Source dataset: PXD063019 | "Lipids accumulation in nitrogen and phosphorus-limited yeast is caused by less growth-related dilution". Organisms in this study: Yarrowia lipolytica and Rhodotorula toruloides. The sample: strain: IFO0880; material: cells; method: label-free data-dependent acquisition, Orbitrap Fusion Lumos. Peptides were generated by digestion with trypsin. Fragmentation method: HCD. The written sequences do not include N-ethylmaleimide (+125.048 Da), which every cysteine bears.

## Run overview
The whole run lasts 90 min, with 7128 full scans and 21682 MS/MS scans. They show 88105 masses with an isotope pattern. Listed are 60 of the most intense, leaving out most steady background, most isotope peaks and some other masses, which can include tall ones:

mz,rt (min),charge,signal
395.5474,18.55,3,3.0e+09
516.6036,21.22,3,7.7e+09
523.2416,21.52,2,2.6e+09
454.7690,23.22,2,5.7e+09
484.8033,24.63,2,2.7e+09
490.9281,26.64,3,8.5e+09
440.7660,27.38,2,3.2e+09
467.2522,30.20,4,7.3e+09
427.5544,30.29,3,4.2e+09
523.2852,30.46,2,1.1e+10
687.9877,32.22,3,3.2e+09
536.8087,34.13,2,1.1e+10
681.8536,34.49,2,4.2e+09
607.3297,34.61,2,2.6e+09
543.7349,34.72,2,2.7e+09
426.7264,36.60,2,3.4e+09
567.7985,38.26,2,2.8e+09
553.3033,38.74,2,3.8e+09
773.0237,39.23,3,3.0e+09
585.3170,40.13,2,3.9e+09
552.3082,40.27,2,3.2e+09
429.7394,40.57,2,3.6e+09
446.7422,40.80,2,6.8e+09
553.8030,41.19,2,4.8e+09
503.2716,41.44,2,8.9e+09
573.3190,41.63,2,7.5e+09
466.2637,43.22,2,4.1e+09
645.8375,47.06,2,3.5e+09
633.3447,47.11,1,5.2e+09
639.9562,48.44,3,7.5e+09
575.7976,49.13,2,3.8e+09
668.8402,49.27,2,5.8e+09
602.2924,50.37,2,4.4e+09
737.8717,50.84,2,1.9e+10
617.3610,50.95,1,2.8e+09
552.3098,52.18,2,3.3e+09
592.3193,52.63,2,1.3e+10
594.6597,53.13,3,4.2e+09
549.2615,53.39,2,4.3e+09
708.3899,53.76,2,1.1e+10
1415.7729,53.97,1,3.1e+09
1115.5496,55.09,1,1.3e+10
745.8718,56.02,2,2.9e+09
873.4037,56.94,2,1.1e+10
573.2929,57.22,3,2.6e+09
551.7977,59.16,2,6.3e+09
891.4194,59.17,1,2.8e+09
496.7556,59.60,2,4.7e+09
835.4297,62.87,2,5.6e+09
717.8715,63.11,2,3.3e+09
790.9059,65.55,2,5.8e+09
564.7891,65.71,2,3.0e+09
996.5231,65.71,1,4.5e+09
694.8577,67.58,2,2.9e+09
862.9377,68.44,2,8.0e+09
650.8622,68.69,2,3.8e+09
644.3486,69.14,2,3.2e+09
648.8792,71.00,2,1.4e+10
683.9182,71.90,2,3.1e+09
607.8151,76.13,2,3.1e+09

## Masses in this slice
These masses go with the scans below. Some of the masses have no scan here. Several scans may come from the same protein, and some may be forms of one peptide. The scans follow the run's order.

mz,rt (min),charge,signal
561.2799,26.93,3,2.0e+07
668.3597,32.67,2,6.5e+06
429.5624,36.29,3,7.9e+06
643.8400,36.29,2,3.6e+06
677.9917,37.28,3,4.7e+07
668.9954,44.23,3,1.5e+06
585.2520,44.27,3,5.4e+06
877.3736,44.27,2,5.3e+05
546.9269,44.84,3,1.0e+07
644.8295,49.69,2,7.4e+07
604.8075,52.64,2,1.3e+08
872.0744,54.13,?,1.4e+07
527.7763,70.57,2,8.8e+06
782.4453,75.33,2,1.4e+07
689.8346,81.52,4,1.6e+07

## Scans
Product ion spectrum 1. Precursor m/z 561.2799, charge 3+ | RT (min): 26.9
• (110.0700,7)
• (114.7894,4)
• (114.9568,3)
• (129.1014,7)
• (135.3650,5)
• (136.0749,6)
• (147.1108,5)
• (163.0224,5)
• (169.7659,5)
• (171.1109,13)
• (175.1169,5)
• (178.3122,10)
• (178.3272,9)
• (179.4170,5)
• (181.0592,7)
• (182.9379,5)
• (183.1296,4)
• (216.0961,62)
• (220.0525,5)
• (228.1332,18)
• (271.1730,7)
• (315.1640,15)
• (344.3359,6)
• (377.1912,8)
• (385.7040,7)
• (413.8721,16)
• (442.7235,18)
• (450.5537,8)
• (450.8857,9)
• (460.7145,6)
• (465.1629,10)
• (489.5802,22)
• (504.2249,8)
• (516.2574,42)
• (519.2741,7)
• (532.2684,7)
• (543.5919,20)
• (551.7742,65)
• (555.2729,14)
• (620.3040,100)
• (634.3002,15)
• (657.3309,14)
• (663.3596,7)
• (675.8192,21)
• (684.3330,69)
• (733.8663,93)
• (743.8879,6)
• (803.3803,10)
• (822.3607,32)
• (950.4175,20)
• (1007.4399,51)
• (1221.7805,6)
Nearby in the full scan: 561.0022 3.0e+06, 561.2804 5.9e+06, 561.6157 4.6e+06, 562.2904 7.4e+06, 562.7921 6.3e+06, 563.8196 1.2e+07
Proposed sequence: SQVQHAFGGPGGGGGGRR
Estimated probability: 90%
What each peak is: imm H at 110.0700, y1 at 175.1169, b2 at 216.0961, int QV at 228.1332, b3 at 315.1640, y9-NH3^2 at 377.1912, y9^2 at 385.7040, y11^2 at 442.7235, y16^3 at 489.5802, y12^2 at 516.2574, y17^3 at 532.2684, y13^2 at 551.7742, parent-H2O^3 at 555.2729, y14^2 at 620.3040, y15-NH3^2 at 675.8192, y15^2 at 684.3330, y16^2 at 733.8663

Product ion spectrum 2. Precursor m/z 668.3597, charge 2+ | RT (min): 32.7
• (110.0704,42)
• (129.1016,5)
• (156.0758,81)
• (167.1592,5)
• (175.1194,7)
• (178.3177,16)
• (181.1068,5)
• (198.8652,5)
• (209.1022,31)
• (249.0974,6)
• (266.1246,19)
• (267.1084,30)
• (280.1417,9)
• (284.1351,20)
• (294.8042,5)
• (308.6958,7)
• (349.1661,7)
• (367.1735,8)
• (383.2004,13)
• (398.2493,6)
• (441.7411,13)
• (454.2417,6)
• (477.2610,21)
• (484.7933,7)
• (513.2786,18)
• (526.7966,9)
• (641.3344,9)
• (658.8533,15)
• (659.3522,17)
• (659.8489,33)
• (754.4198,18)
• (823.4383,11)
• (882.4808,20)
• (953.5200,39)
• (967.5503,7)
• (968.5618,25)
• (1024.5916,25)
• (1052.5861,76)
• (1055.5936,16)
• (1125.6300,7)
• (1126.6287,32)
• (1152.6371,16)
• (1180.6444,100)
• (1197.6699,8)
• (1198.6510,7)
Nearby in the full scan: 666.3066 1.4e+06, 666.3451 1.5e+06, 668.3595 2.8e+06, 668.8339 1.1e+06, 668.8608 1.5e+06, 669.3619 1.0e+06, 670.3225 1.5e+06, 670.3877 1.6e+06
Proposed sequence: RIQDQLQAVQH
Estimated probability: 99%
What each peak is: imm H at 110.0704, y1 at 156.0758, y2-H2O at 266.1246, y2-NH3 at 267.1084, y2 at 284.1351, y3 at 383.2004, b3 at 398.2493, b7^2 at 441.7411, y4 at 454.2417, b8^2 at 477.2610, b4 at 513.2786, b9^2 at 526.7966, b5 at 641.3344, parent-H2O^2 at 659.3522, parent-NH3^2 at 659.8489, b6 at 754.4198, y7 at 823.4383, b7 at 882.4808, b8 at 953.5200, a9 at 1024.5916, b9 at 1052.5861, b10 at 1180.6444

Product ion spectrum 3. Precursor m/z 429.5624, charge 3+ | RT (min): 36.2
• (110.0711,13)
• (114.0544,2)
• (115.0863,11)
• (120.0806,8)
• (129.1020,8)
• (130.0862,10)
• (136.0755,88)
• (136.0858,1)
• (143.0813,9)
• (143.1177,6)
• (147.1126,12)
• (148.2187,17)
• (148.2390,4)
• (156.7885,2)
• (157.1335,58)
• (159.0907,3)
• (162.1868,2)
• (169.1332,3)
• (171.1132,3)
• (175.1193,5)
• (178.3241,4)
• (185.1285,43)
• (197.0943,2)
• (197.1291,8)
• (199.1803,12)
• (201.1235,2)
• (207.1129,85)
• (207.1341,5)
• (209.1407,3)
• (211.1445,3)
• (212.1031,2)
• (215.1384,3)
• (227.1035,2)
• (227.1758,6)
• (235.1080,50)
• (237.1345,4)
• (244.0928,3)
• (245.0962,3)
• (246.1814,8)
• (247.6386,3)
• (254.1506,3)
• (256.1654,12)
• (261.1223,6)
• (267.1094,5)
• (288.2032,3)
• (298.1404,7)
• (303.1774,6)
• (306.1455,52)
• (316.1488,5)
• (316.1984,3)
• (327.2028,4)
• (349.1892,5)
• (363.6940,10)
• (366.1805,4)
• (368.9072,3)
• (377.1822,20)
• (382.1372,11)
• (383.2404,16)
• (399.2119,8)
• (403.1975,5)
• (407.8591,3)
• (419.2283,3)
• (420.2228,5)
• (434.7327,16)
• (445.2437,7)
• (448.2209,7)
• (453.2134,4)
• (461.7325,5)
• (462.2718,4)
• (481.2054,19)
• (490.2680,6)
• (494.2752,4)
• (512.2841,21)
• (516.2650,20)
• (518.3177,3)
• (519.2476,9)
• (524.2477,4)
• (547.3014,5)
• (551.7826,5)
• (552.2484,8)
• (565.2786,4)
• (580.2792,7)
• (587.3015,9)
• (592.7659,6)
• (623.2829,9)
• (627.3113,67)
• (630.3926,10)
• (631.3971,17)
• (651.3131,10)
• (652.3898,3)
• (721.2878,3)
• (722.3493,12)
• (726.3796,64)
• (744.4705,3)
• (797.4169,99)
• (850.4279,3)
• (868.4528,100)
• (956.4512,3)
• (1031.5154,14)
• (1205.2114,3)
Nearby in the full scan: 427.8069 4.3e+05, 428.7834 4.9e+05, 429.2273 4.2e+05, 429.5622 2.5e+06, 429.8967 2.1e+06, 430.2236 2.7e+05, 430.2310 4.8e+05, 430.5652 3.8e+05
Proposed sequence: LAAYAAVDEHVK
Estimated probability: 99%
What each peak is: imm H at 110.0711, int AA-CO at 115.0863, y1-H2O at 129.1020, y1-NH3 at 130.0862, imm Y at 136.0755, int AA at 143.0813, int AV-CO at 143.1177, y1 at 147.1126, a2 at 157.1335, int AV at 171.1132, b2 at 185.1285, int AY-CO at 207.1129, int HV-CO at 209.1407, int AY at 235.1080, int HV at 237.1345, y2 at 246.1814, y4-H2O^2 at 247.6386, b3 at 256.1654, int EH at 267.1094, int AAY at 306.1455, y6^2 at 363.6940, int EHV at 366.1805, int AAYA at 377.1822, int DEH at 382.1372, y3 at 383.2404, y7^2 at 399.2119, b4 at 419.2283, y8^2 at 434.7327, a5 at 462.2718, int VDEH at 481.2054, b5 at 490.2680, y4-H2O at 494.2752, y4 at 512.2841, y9^2 at 516.2650, y10^2 at 551.7826, y11^2 at 587.3015, y5 at 627.3113, y6 at 726.3796, y7 at 797.4169, y8 at 868.4528, y9 at 1031.5154

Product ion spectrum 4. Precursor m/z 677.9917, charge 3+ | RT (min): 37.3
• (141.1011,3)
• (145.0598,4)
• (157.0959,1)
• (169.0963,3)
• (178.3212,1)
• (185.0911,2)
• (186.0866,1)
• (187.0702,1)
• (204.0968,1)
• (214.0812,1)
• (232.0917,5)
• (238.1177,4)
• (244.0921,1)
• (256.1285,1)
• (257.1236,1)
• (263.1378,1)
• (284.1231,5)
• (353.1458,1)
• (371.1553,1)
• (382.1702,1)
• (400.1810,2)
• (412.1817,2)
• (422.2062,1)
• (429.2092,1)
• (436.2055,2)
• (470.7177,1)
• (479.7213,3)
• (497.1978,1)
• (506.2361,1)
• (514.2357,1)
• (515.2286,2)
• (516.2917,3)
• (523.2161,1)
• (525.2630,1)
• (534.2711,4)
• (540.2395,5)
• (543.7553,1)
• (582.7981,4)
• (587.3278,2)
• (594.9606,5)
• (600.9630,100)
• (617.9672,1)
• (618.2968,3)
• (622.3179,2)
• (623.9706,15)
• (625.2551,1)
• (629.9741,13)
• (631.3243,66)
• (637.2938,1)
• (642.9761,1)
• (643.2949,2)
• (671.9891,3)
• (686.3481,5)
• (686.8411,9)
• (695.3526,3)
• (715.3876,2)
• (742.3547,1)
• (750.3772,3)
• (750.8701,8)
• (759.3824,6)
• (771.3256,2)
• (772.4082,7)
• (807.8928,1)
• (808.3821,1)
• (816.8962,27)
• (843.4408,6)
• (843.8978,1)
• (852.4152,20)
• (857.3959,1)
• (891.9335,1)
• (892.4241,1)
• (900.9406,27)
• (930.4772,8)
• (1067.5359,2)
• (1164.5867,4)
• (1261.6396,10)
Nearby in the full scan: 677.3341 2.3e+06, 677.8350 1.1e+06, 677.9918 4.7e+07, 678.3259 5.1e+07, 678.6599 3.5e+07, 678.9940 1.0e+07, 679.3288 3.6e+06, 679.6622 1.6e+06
Proposed sequence: SGSPADQQPPHSAGGAAPRPF
Estimated probability: 99%
What each peak is: int PA-CO at 141.1011, b2 at 145.0598, int SP-CO at 157.0959, int PA at 169.0963, int SP at 185.0911, int AGG at 186.0866, int AD at 187.0702, a3 at 204.0968, b3-H2O at 214.0812, b3 at 232.0917, int SPA-H2O at 238.1177, int DQ at 244.0921, int SPA at 256.1285, int QQ at 257.1236, y2 at 263.1378, int PAD at 284.1231, int SPAD at 371.1553, b5-H2O at 382.1702, b5 at 400.1810, int PADQ at 412.1817, b6-H2O at 497.1978, y4 at 516.2917, y11-H2O^2 at 525.2630, y11^2 at 534.2711, int PADQQ at 540.2395, y12^2 at 582.7981, y5 at 587.3278, y18^3 at 600.9630, y13-H2O^2 at 622.3179, b7-H2O at 625.2551, y19^3 at 629.9741, y13^2 at 631.3243, int PADQQP at 637.2938, parent-H2O^3 at 671.9891, y14-H2O^2 at 686.3481, y14-NH3^2 at 686.8411, y14^2 at 695.3526, y7 at 715.3876, y15-H2O^2 at 750.3772, y15-NH3^2 at 750.8701, y15^2 at 759.3824, b8 at 771.3256, y8 at 772.4082, y16-H2O^2 at 807.8928, y16-NH3^2 at 808.3821, y16^2 at 816.8962, y9 at 843.4408, y17-NH3^2 at 843.8978, y17^2 at 852.4152, y18-H2O^2 at 891.9335, y18-NH3^2 at 892.4241, y18^2 at 900.9406, y10 at 930.4772, y11 at 1067.5359, y12 at 1164.5867, y13 at 1261.6396

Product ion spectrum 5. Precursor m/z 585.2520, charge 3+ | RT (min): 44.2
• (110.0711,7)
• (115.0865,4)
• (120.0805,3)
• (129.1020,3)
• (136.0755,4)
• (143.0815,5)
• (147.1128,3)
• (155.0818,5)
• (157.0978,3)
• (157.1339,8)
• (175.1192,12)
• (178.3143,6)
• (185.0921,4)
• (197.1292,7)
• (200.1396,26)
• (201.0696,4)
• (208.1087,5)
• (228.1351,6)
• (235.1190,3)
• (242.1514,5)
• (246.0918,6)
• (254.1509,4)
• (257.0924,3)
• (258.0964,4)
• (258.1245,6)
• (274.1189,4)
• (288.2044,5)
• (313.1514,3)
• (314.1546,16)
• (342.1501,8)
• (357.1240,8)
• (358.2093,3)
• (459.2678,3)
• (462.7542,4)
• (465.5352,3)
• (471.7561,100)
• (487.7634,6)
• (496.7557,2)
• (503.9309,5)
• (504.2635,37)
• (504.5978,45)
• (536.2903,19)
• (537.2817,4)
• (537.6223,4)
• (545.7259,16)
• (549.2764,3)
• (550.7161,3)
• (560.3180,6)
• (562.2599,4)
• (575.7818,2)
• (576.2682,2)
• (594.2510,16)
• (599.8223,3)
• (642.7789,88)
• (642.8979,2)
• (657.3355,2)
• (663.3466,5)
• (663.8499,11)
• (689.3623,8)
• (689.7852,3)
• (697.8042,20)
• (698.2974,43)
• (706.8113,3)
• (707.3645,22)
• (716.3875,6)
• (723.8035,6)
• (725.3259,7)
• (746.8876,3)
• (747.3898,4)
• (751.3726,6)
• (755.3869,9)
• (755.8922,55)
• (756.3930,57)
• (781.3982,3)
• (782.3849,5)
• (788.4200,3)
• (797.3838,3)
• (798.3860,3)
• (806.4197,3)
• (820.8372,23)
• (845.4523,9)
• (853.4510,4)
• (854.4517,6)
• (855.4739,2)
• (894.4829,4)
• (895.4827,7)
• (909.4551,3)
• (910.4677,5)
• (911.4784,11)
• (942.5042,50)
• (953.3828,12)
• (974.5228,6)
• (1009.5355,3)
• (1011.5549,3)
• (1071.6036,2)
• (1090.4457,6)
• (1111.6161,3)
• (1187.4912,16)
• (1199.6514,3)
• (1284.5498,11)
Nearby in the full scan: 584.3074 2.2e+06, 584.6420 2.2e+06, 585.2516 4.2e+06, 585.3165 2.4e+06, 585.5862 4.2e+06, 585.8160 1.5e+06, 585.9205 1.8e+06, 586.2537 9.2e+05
Proposed sequence: LCQPPHCYANSDR
Estimated probability: 99%
What each peak is: imm H at 110.0711, imm Y at 136.0755, y1 at 175.1192, a2 at 314.1546, b2 at 342.1501, y8^2 at 545.7259, y5 at 562.2599, y9^2 at 594.2510, y10^2 at 642.7789, y11-H2O^2 at 697.8042, y11-NH3^2 at 698.2974, y11^2 at 706.8113, b11-H2O^2 at 723.8035, y6 at 725.3259, y12^2 at 820.8372, y7 at 953.3828, y8 at 1090.4457, y9 at 1187.4912, y10 at 1284.5498

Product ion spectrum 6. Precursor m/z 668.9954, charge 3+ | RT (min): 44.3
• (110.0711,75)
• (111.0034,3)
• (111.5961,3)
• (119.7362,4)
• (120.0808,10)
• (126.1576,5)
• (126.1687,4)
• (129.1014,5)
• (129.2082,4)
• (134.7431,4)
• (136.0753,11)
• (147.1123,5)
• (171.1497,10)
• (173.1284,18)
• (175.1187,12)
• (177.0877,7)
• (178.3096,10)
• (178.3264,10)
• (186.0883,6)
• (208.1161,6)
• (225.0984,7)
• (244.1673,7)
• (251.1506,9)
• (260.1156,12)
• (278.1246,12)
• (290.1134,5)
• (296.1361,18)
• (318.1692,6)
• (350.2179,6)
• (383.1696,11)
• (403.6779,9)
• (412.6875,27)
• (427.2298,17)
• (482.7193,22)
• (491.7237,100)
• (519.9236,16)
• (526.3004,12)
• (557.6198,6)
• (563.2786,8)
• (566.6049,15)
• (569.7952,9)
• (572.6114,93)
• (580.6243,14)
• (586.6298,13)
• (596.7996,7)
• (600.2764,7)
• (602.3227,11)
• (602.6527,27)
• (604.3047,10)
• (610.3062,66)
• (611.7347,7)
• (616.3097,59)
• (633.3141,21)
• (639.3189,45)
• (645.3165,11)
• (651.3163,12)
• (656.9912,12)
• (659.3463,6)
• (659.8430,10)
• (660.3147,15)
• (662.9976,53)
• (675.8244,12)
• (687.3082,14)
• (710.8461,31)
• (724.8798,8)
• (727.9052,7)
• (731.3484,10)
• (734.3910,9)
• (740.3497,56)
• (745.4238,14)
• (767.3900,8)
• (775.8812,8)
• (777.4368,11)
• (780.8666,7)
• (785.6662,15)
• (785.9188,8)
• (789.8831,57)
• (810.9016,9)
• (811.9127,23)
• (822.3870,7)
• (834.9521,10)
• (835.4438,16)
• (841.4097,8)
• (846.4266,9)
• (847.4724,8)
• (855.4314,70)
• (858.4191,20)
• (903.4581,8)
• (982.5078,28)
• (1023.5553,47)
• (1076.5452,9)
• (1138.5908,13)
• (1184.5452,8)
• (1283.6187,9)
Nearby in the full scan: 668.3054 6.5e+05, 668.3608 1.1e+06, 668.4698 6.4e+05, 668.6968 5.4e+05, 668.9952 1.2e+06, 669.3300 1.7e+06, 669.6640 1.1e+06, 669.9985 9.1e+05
Proposed sequence: ASHSSSGRPDPLGTEVHLSA
Estimated probability: 99%
What each peak is: imm H at 110.0711, y2 at 177.0877, int SH at 225.0984, int HL at 251.1506, b3-H2O at 278.1246, b3 at 296.1361, int VHL at 350.2179, b4 at 383.1696, y4 at 427.2298, b10-H2O^2 at 482.7193, b10^2 at 491.7237, y5 at 526.3004, y11^2 at 569.7952, b12^2 at 596.7996, y18^3 at 616.3097, y19^3 at 645.3165, parent-H2O^3 at 662.9976, b14^2 at 675.8244, y14^2 at 724.8798, b15-H2O^2 at 731.3484, b15^2 at 740.3497, b16-H2O^2 at 780.8666, b16^2 at 789.8831, y16^2 at 811.9127, y17-H2O^2 at 846.4266, y17^2 at 855.4314, b17^2 at 858.4191, y10 at 1023.5553, y11 at 1138.5908

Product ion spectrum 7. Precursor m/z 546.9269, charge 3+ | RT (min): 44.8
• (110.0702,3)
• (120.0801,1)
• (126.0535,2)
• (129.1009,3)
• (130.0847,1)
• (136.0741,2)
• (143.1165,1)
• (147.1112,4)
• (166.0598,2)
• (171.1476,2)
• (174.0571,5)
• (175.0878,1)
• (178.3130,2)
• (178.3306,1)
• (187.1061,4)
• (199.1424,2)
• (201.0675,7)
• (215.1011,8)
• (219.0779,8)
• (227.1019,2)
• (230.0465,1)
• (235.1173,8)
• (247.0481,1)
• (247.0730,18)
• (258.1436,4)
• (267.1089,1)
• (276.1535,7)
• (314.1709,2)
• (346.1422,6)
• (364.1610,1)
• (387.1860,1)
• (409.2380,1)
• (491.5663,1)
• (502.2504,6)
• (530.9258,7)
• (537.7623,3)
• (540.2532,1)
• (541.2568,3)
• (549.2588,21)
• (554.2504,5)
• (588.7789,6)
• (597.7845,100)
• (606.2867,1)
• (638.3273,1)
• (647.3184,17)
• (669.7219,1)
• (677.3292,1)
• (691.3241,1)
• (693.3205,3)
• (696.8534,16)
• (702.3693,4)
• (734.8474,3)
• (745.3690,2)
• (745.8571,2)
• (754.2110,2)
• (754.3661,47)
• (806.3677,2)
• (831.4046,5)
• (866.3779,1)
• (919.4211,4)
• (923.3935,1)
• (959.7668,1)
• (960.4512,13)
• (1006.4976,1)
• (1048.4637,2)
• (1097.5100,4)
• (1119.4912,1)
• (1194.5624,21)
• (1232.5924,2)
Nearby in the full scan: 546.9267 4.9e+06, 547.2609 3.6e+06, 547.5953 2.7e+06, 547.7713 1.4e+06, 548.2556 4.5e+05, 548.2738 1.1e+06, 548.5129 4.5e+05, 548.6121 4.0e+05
Proposed sequence: MDVVPHEELSPEEK
Estimated probability: 99%
What each peak is: imm H at 110.0702, y1-H2O at 129.1009, y1-NH3 at 130.0847, y1 at 147.1112, int VV-CO at 171.1476, int DV-CO at 187.1061, int VV at 199.1424, int DV at 215.1011, a2 at 219.0779, int PE at 227.1019, int PH at 235.1173, b2 at 247.0730, y2-H2O at 258.1436, int HE at 267.1089, y2 at 276.1535, int DVV at 314.1709, b3 at 346.1422, int PHE at 364.1610, y3-H2O at 387.1860, y4 at 502.2504, y9-H2O^2 at 540.2532, parent-NH3^3 at 541.2568, y9^2 at 549.2588, y10-H2O^2 at 588.7789, y10^2 at 597.7845, int PHEEL at 606.2867, y11^2 at 647.3184, int PHEELS at 693.3205, y12^2 at 696.8534, y6 at 702.3693, y13-NH3^2 at 745.8571, y13^2 at 754.3661, y7 at 831.4046, y8 at 960.4512, y9 at 1097.5100, y10 at 1194.5624

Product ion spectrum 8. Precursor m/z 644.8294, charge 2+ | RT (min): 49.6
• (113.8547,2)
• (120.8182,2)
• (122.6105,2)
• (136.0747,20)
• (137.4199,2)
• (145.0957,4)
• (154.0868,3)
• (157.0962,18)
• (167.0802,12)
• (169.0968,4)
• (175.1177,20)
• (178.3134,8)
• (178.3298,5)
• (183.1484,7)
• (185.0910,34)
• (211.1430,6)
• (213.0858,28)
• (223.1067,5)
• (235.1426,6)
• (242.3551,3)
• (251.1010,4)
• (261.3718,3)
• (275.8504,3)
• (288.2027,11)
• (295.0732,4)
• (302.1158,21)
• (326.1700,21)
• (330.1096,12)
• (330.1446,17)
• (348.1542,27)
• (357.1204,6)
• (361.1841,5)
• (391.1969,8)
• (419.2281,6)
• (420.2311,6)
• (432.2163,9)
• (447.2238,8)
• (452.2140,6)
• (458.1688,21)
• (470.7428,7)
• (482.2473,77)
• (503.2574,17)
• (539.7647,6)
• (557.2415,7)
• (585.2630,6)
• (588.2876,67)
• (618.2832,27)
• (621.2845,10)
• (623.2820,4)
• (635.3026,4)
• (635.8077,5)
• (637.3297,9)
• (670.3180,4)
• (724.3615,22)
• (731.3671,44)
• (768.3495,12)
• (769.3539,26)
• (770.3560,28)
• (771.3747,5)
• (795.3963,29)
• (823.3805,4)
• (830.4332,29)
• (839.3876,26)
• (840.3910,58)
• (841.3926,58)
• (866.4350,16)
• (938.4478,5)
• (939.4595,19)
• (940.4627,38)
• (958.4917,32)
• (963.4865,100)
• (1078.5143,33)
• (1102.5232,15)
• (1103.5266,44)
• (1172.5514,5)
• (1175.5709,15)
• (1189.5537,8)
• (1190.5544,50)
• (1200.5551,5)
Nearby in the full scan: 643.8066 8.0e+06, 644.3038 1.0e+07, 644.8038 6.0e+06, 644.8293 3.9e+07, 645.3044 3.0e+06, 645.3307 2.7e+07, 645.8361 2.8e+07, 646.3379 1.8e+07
Proposed sequence: IPDPAASGYELR
Estimated probability: 99%
What each peak is: imm Y at 136.0747, y1 at 175.1177, a2 at 183.1484, b2 at 211.1430, y2 at 288.2027, b3 at 326.1700, int PDPAA at 452.2140, y9^2 at 482.2473, y10^2 at 539.7647, y11^2 at 588.2876, y5 at 637.3297, y6 at 724.3615, y7 at 795.3963, y8 at 866.4350, y9 at 963.4865, y10 at 1078.5143, y11 at 1175.5709

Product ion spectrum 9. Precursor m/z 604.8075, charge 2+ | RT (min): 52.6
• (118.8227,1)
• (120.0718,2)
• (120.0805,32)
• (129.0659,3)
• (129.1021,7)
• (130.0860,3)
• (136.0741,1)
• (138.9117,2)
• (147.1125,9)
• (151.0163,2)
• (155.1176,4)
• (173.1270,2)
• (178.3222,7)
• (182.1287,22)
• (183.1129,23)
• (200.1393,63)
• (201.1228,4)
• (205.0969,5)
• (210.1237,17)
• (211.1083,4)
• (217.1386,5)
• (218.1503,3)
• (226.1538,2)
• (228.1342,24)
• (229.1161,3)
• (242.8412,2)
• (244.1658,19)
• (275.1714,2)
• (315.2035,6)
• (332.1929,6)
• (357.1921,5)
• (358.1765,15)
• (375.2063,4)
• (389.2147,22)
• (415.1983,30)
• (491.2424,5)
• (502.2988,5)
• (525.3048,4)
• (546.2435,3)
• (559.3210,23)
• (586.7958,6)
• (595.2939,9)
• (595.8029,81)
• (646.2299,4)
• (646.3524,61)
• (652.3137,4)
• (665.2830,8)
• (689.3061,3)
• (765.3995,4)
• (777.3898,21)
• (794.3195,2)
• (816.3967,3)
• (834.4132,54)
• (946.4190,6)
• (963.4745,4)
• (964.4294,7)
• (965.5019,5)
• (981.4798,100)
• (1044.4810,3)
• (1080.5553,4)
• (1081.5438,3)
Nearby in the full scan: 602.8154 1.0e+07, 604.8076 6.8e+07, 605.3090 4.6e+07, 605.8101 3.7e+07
Proposed sequence: QVFGMSGLGGGAK
Estimated probability: 99%
What each peak is: imm F at 120.0805, int GA at 129.0659, y1-H2O at 129.1021, y1-NH3 at 130.0860, y1 at 147.1125, a2 at 200.1393, y2-NH3 at 201.1228, int FG at 205.0969, b2-H2O at 210.1237, b2-NH3 at 211.1083, y2 at 218.1503, b2 at 228.1342, y3 at 275.1714, y4 at 332.1929, b3-H2O at 357.1921, b3-NH3 at 358.1765, b3 at 375.2063, y5 at 389.2147, b4-NH3 at 415.1983, y11^2 at 491.2424, y6 at 502.2988, b5-NH3 at 546.2435, y7 at 559.3210, parent-H2O^2 at 595.8029, y8 at 646.3524, b7-H2O at 689.3061, y9 at 777.3898, y10-H2O at 816.3967, y10 at 834.4132, y11-H2O at 963.4745, y11 at 981.4798, y12 at 1080.5553

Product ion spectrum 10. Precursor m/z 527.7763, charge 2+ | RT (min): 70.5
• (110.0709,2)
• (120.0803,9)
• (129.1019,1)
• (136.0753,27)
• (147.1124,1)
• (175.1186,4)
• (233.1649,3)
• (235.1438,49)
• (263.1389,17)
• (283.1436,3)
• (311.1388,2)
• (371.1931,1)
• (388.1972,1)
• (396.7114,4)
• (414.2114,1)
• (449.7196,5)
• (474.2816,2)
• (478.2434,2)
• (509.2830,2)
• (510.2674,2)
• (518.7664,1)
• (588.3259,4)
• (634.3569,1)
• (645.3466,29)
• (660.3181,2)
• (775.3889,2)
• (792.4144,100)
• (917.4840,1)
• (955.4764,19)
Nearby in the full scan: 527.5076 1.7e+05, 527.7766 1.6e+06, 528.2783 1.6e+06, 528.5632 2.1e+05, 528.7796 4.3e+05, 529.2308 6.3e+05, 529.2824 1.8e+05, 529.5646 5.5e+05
Proposed sequence: VYFGNWLR
Estimated probability: 99%
What each peak is: imm F at 120.0803, imm Y at 136.0753, y1 at 175.1186, a2 at 235.1438, b2 at 263.1389, int YF-CO at 283.1436, int YF at 311.1388, y6-NH3^2 at 388.1972, y6^2 at 396.7114, int NWL at 414.2114, y3 at 474.2816, y7^2 at 478.2434, parent-H2O^2 at 518.7664, y4 at 588.3259, y5 at 645.3466, y6-NH3 at 775.3889, y6 at 792.4144, y7 at 955.4764

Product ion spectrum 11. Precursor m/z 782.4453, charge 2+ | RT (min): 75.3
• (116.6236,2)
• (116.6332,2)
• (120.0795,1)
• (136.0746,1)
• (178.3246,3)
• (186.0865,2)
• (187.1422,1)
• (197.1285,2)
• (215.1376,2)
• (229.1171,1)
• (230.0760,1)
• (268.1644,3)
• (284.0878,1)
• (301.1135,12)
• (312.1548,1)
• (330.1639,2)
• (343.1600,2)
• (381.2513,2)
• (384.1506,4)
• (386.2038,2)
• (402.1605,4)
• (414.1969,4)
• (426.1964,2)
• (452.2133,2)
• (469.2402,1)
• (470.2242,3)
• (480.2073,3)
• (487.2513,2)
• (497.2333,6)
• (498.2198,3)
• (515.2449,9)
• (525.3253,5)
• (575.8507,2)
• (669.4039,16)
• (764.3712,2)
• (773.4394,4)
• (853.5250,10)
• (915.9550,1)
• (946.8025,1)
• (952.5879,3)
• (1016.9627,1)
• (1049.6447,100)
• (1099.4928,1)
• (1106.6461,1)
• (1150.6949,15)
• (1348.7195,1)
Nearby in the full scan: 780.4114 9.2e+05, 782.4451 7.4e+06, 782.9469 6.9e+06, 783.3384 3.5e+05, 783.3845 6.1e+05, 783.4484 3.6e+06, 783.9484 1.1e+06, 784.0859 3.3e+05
Proposed sequence: ANDLTPVAIPNVIAR
Estimated probability: 99%
What each peak is: b2 at 186.0865, int LT-CO at 187.1422, int PV at 197.1285, int LT at 215.1376, int DL at 229.1171, int ND at 230.0760, int PVA at 268.1644, b3-NH3 at 284.0878, b3 at 301.1135, int DLT-H2O at 312.1548, int DLT at 330.1639, int NDL at 343.1600, int PVAI at 381.2513, a4 at 386.2038, b4 at 414.1969, a5 at 487.2513, b5-H2O at 497.2333, b5-NH3 at 498.2198, b5 at 515.2449, y10^2 at 525.3253, y11^2 at 575.8507, y6 at 669.4039, parent-H2O^2 at 773.4394, y8 at 853.5250, y9 at 952.5879, y10 at 1049.6447, y11 at 1150.6949

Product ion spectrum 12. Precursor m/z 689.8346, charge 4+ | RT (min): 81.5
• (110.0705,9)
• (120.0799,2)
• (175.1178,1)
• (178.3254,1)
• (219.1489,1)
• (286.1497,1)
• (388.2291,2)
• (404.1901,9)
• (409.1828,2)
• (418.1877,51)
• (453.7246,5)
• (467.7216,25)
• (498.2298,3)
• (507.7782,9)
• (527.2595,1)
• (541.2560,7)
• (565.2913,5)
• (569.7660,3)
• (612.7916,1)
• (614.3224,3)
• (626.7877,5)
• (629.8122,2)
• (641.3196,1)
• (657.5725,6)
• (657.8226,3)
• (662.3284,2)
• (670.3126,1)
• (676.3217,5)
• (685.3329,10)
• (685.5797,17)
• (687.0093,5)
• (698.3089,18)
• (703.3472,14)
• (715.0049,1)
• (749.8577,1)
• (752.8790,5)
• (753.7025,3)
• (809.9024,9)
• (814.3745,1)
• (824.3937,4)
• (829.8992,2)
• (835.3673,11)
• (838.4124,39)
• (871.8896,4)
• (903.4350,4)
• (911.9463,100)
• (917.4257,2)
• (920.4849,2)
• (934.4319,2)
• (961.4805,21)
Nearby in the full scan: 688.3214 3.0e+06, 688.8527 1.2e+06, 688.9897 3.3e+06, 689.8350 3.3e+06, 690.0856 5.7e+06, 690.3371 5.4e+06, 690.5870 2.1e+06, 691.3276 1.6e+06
Proposed sequence: ERPDAEHVFGNVFEDMLRPEVNR
Estimated probability: 99%
What each peak is: imm H at 110.0705, imm F at 120.0799, y1 at 175.1178, b2 at 286.1497, y3 at 388.2291, b7-H2O^2 at 409.1828, b7^2 at 418.1877, b8^2 at 467.7216, b4 at 498.2298, y8^2 at 507.7782, b9^2 at 541.2560, y9^2 at 565.2913, b10^2 at 569.7660, y5 at 614.3224, b11^2 at 626.7877, y10^2 at 629.8122, y16^3 at 641.3196, y22^4 at 657.5725, y22^4 13C at 657.8226, a6 at 670.3126, b12^2 at 676.3217, parent-H2O^4 at 685.3329, parent-NH3^4 at 685.5797, y17^3 at 687.0093, b6 at 698.3089, y11^2 at 703.3472, b18^3 at 715.0049, b13^2 at 749.8577, y12^2 at 752.8790, y19^3 at 753.7025, y13^2 at 809.9024, b14^2 at 814.3745, y21^3 at 824.3937, y14-NH3^2 at 829.8992, b7 at 835.3673, y14^2 at 838.4124, b15^2 at 871.8896, y15-NH3^2 at 903.4350, y15^2 at 911.9463, b8 at 934.4319, y16^2 at 961.4805

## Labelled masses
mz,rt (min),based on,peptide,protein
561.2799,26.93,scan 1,SQVQHAFGGPGGGGGGRR,BY PROTMAP: gi|472585001|gb|EMS22576.1| Heterokaryon incompatibility Het-C family protein [Rhodosporidium toruloides NP11] gi|647400862|emb|CDR46688.1| RHTO0S13e00210g1_1 [Rhodosporidium toruloides] (A0A0K3CAQ1)
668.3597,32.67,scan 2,RIQDQLQAVQH,RNA-binding protein VTS1 (A0A0K3CSR7)
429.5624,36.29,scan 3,LAAYAAVDEHVK,Ribose-5-phosphate isomerase (A0A0K3CC83)
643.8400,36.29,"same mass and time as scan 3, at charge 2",LAAYAAVDEHVK,Ribose-5-phosphate isomerase (A0A0K3CC83)
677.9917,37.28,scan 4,SGSPADQQPPHSAGGAAPRPF,RNA-binding protein VTS1 (A0A0K3CSR7)
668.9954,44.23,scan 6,ASHSSSGRPDPLGTEVHLSA,Ribose-5-phosphate isomerase (A0A0K3CC83)
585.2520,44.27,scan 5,LCQPPHCYANSDR,Ribose-5-phosphate isomerase (A0A0K3CC83)
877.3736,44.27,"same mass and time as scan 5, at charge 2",LCQPPHCYANSDR,Ribose-5-phosphate isomerase (A0A0K3CC83)
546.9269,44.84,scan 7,MDVVPHEELSPEEK,Ribose-5-phosphate isomerase (A0A0K3CC83)
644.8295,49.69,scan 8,IPDPAASGYELR,Nucleus protein (A0A2T0A645)
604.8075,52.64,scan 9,QVFGMSGLGGGAK,BY PROTMAP: gi|472583017|gb|EMS20679.1| chaperone protein [Rhodosporidium toruloides NP11] gi|647396648|emb|CDR39087.1| RHTO0S04e01002g1_1 [Rhodosporidium toruloides] (A0A0K3CK93)
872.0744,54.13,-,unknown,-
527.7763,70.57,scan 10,VYFGNWLR,BY PROTMAP: gi|472585001|gb|EMS22576.1| Heterokaryon incompatibility Het-C family protein [Rhodosporidium toruloides NP11] gi|647400862|emb|CDR46688.1| RHTO0S13e00210g1_1 [Rhodosporidium toruloides] (A0A0K3CAQ1)
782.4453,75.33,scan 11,ANDLTPVAIPNVIAR,Nucleus protein (A0A2T0A645)
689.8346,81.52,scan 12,ERPDAEHVFGNVFEDMLRPEVNR,BY PROTMAP: gi|472583017|gb|EMS20679.1| chaperone protein [Rhodosporidium toruloides NP11] gi|647396648|emb|CDR39087.1| RHTO0S04e01002g1_1 [Rhodosporidium toruloides] (A0A0K3CK93)

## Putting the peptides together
- Scans 1 and 10: 2 peptides of BY PROTMAP: gi|472585001|gb|EMS22576.1| Heterokaryon incompatibility Het-C family protein [Rhodosporidium toruloides NP11] gi|647400862|emb|CDR46688.1| RHTO0S13e00210g1_1 [Rhodosporidium toruloides] (FGENESH: predicted gene_3.270, A0A0K3CAQ1). These scans cover residues 78-85 and 619-636 of its 796 residues.
- Scans 2 and 4: 2 peptides of RNA-binding protein VTS1 (FGENESH: predicted gene_18.87, A0A0K3CSR7). These scans cover residues 10-30 and 491-501 of its 895 residues.
- Scans 3, 5, 6 and 7: 4 peptides of Ribose-5-phosphate isomerase (FGENESH: predicted gene_3.472, A0A0K3CC83). These scans cover residues 36-55, 68-81, 85-96 and 117-129 of its 335 residues.
- Scans 8 and 11: 2 peptides of Nucleus protein (AAT19DRAFT_16226, A0A2T0A645). These scans cover residues 142-156 and 332-343 of its 829 residues.
- Scans 9 and 12: 2 peptides of BY PROTMAP: gi|472583017|gb|EMS20679.1| chaperone protein [Rhodosporidium toruloides NP11] gi|647396648|emb|CDR39087.1| RHTO0S04e01002g1_1 [Rhodosporidium toruloides] (FGENESH: predicted gene_9.319, A0A0K3CK93). These scans cover residues 118-140 and 209-221 of its 222 residues.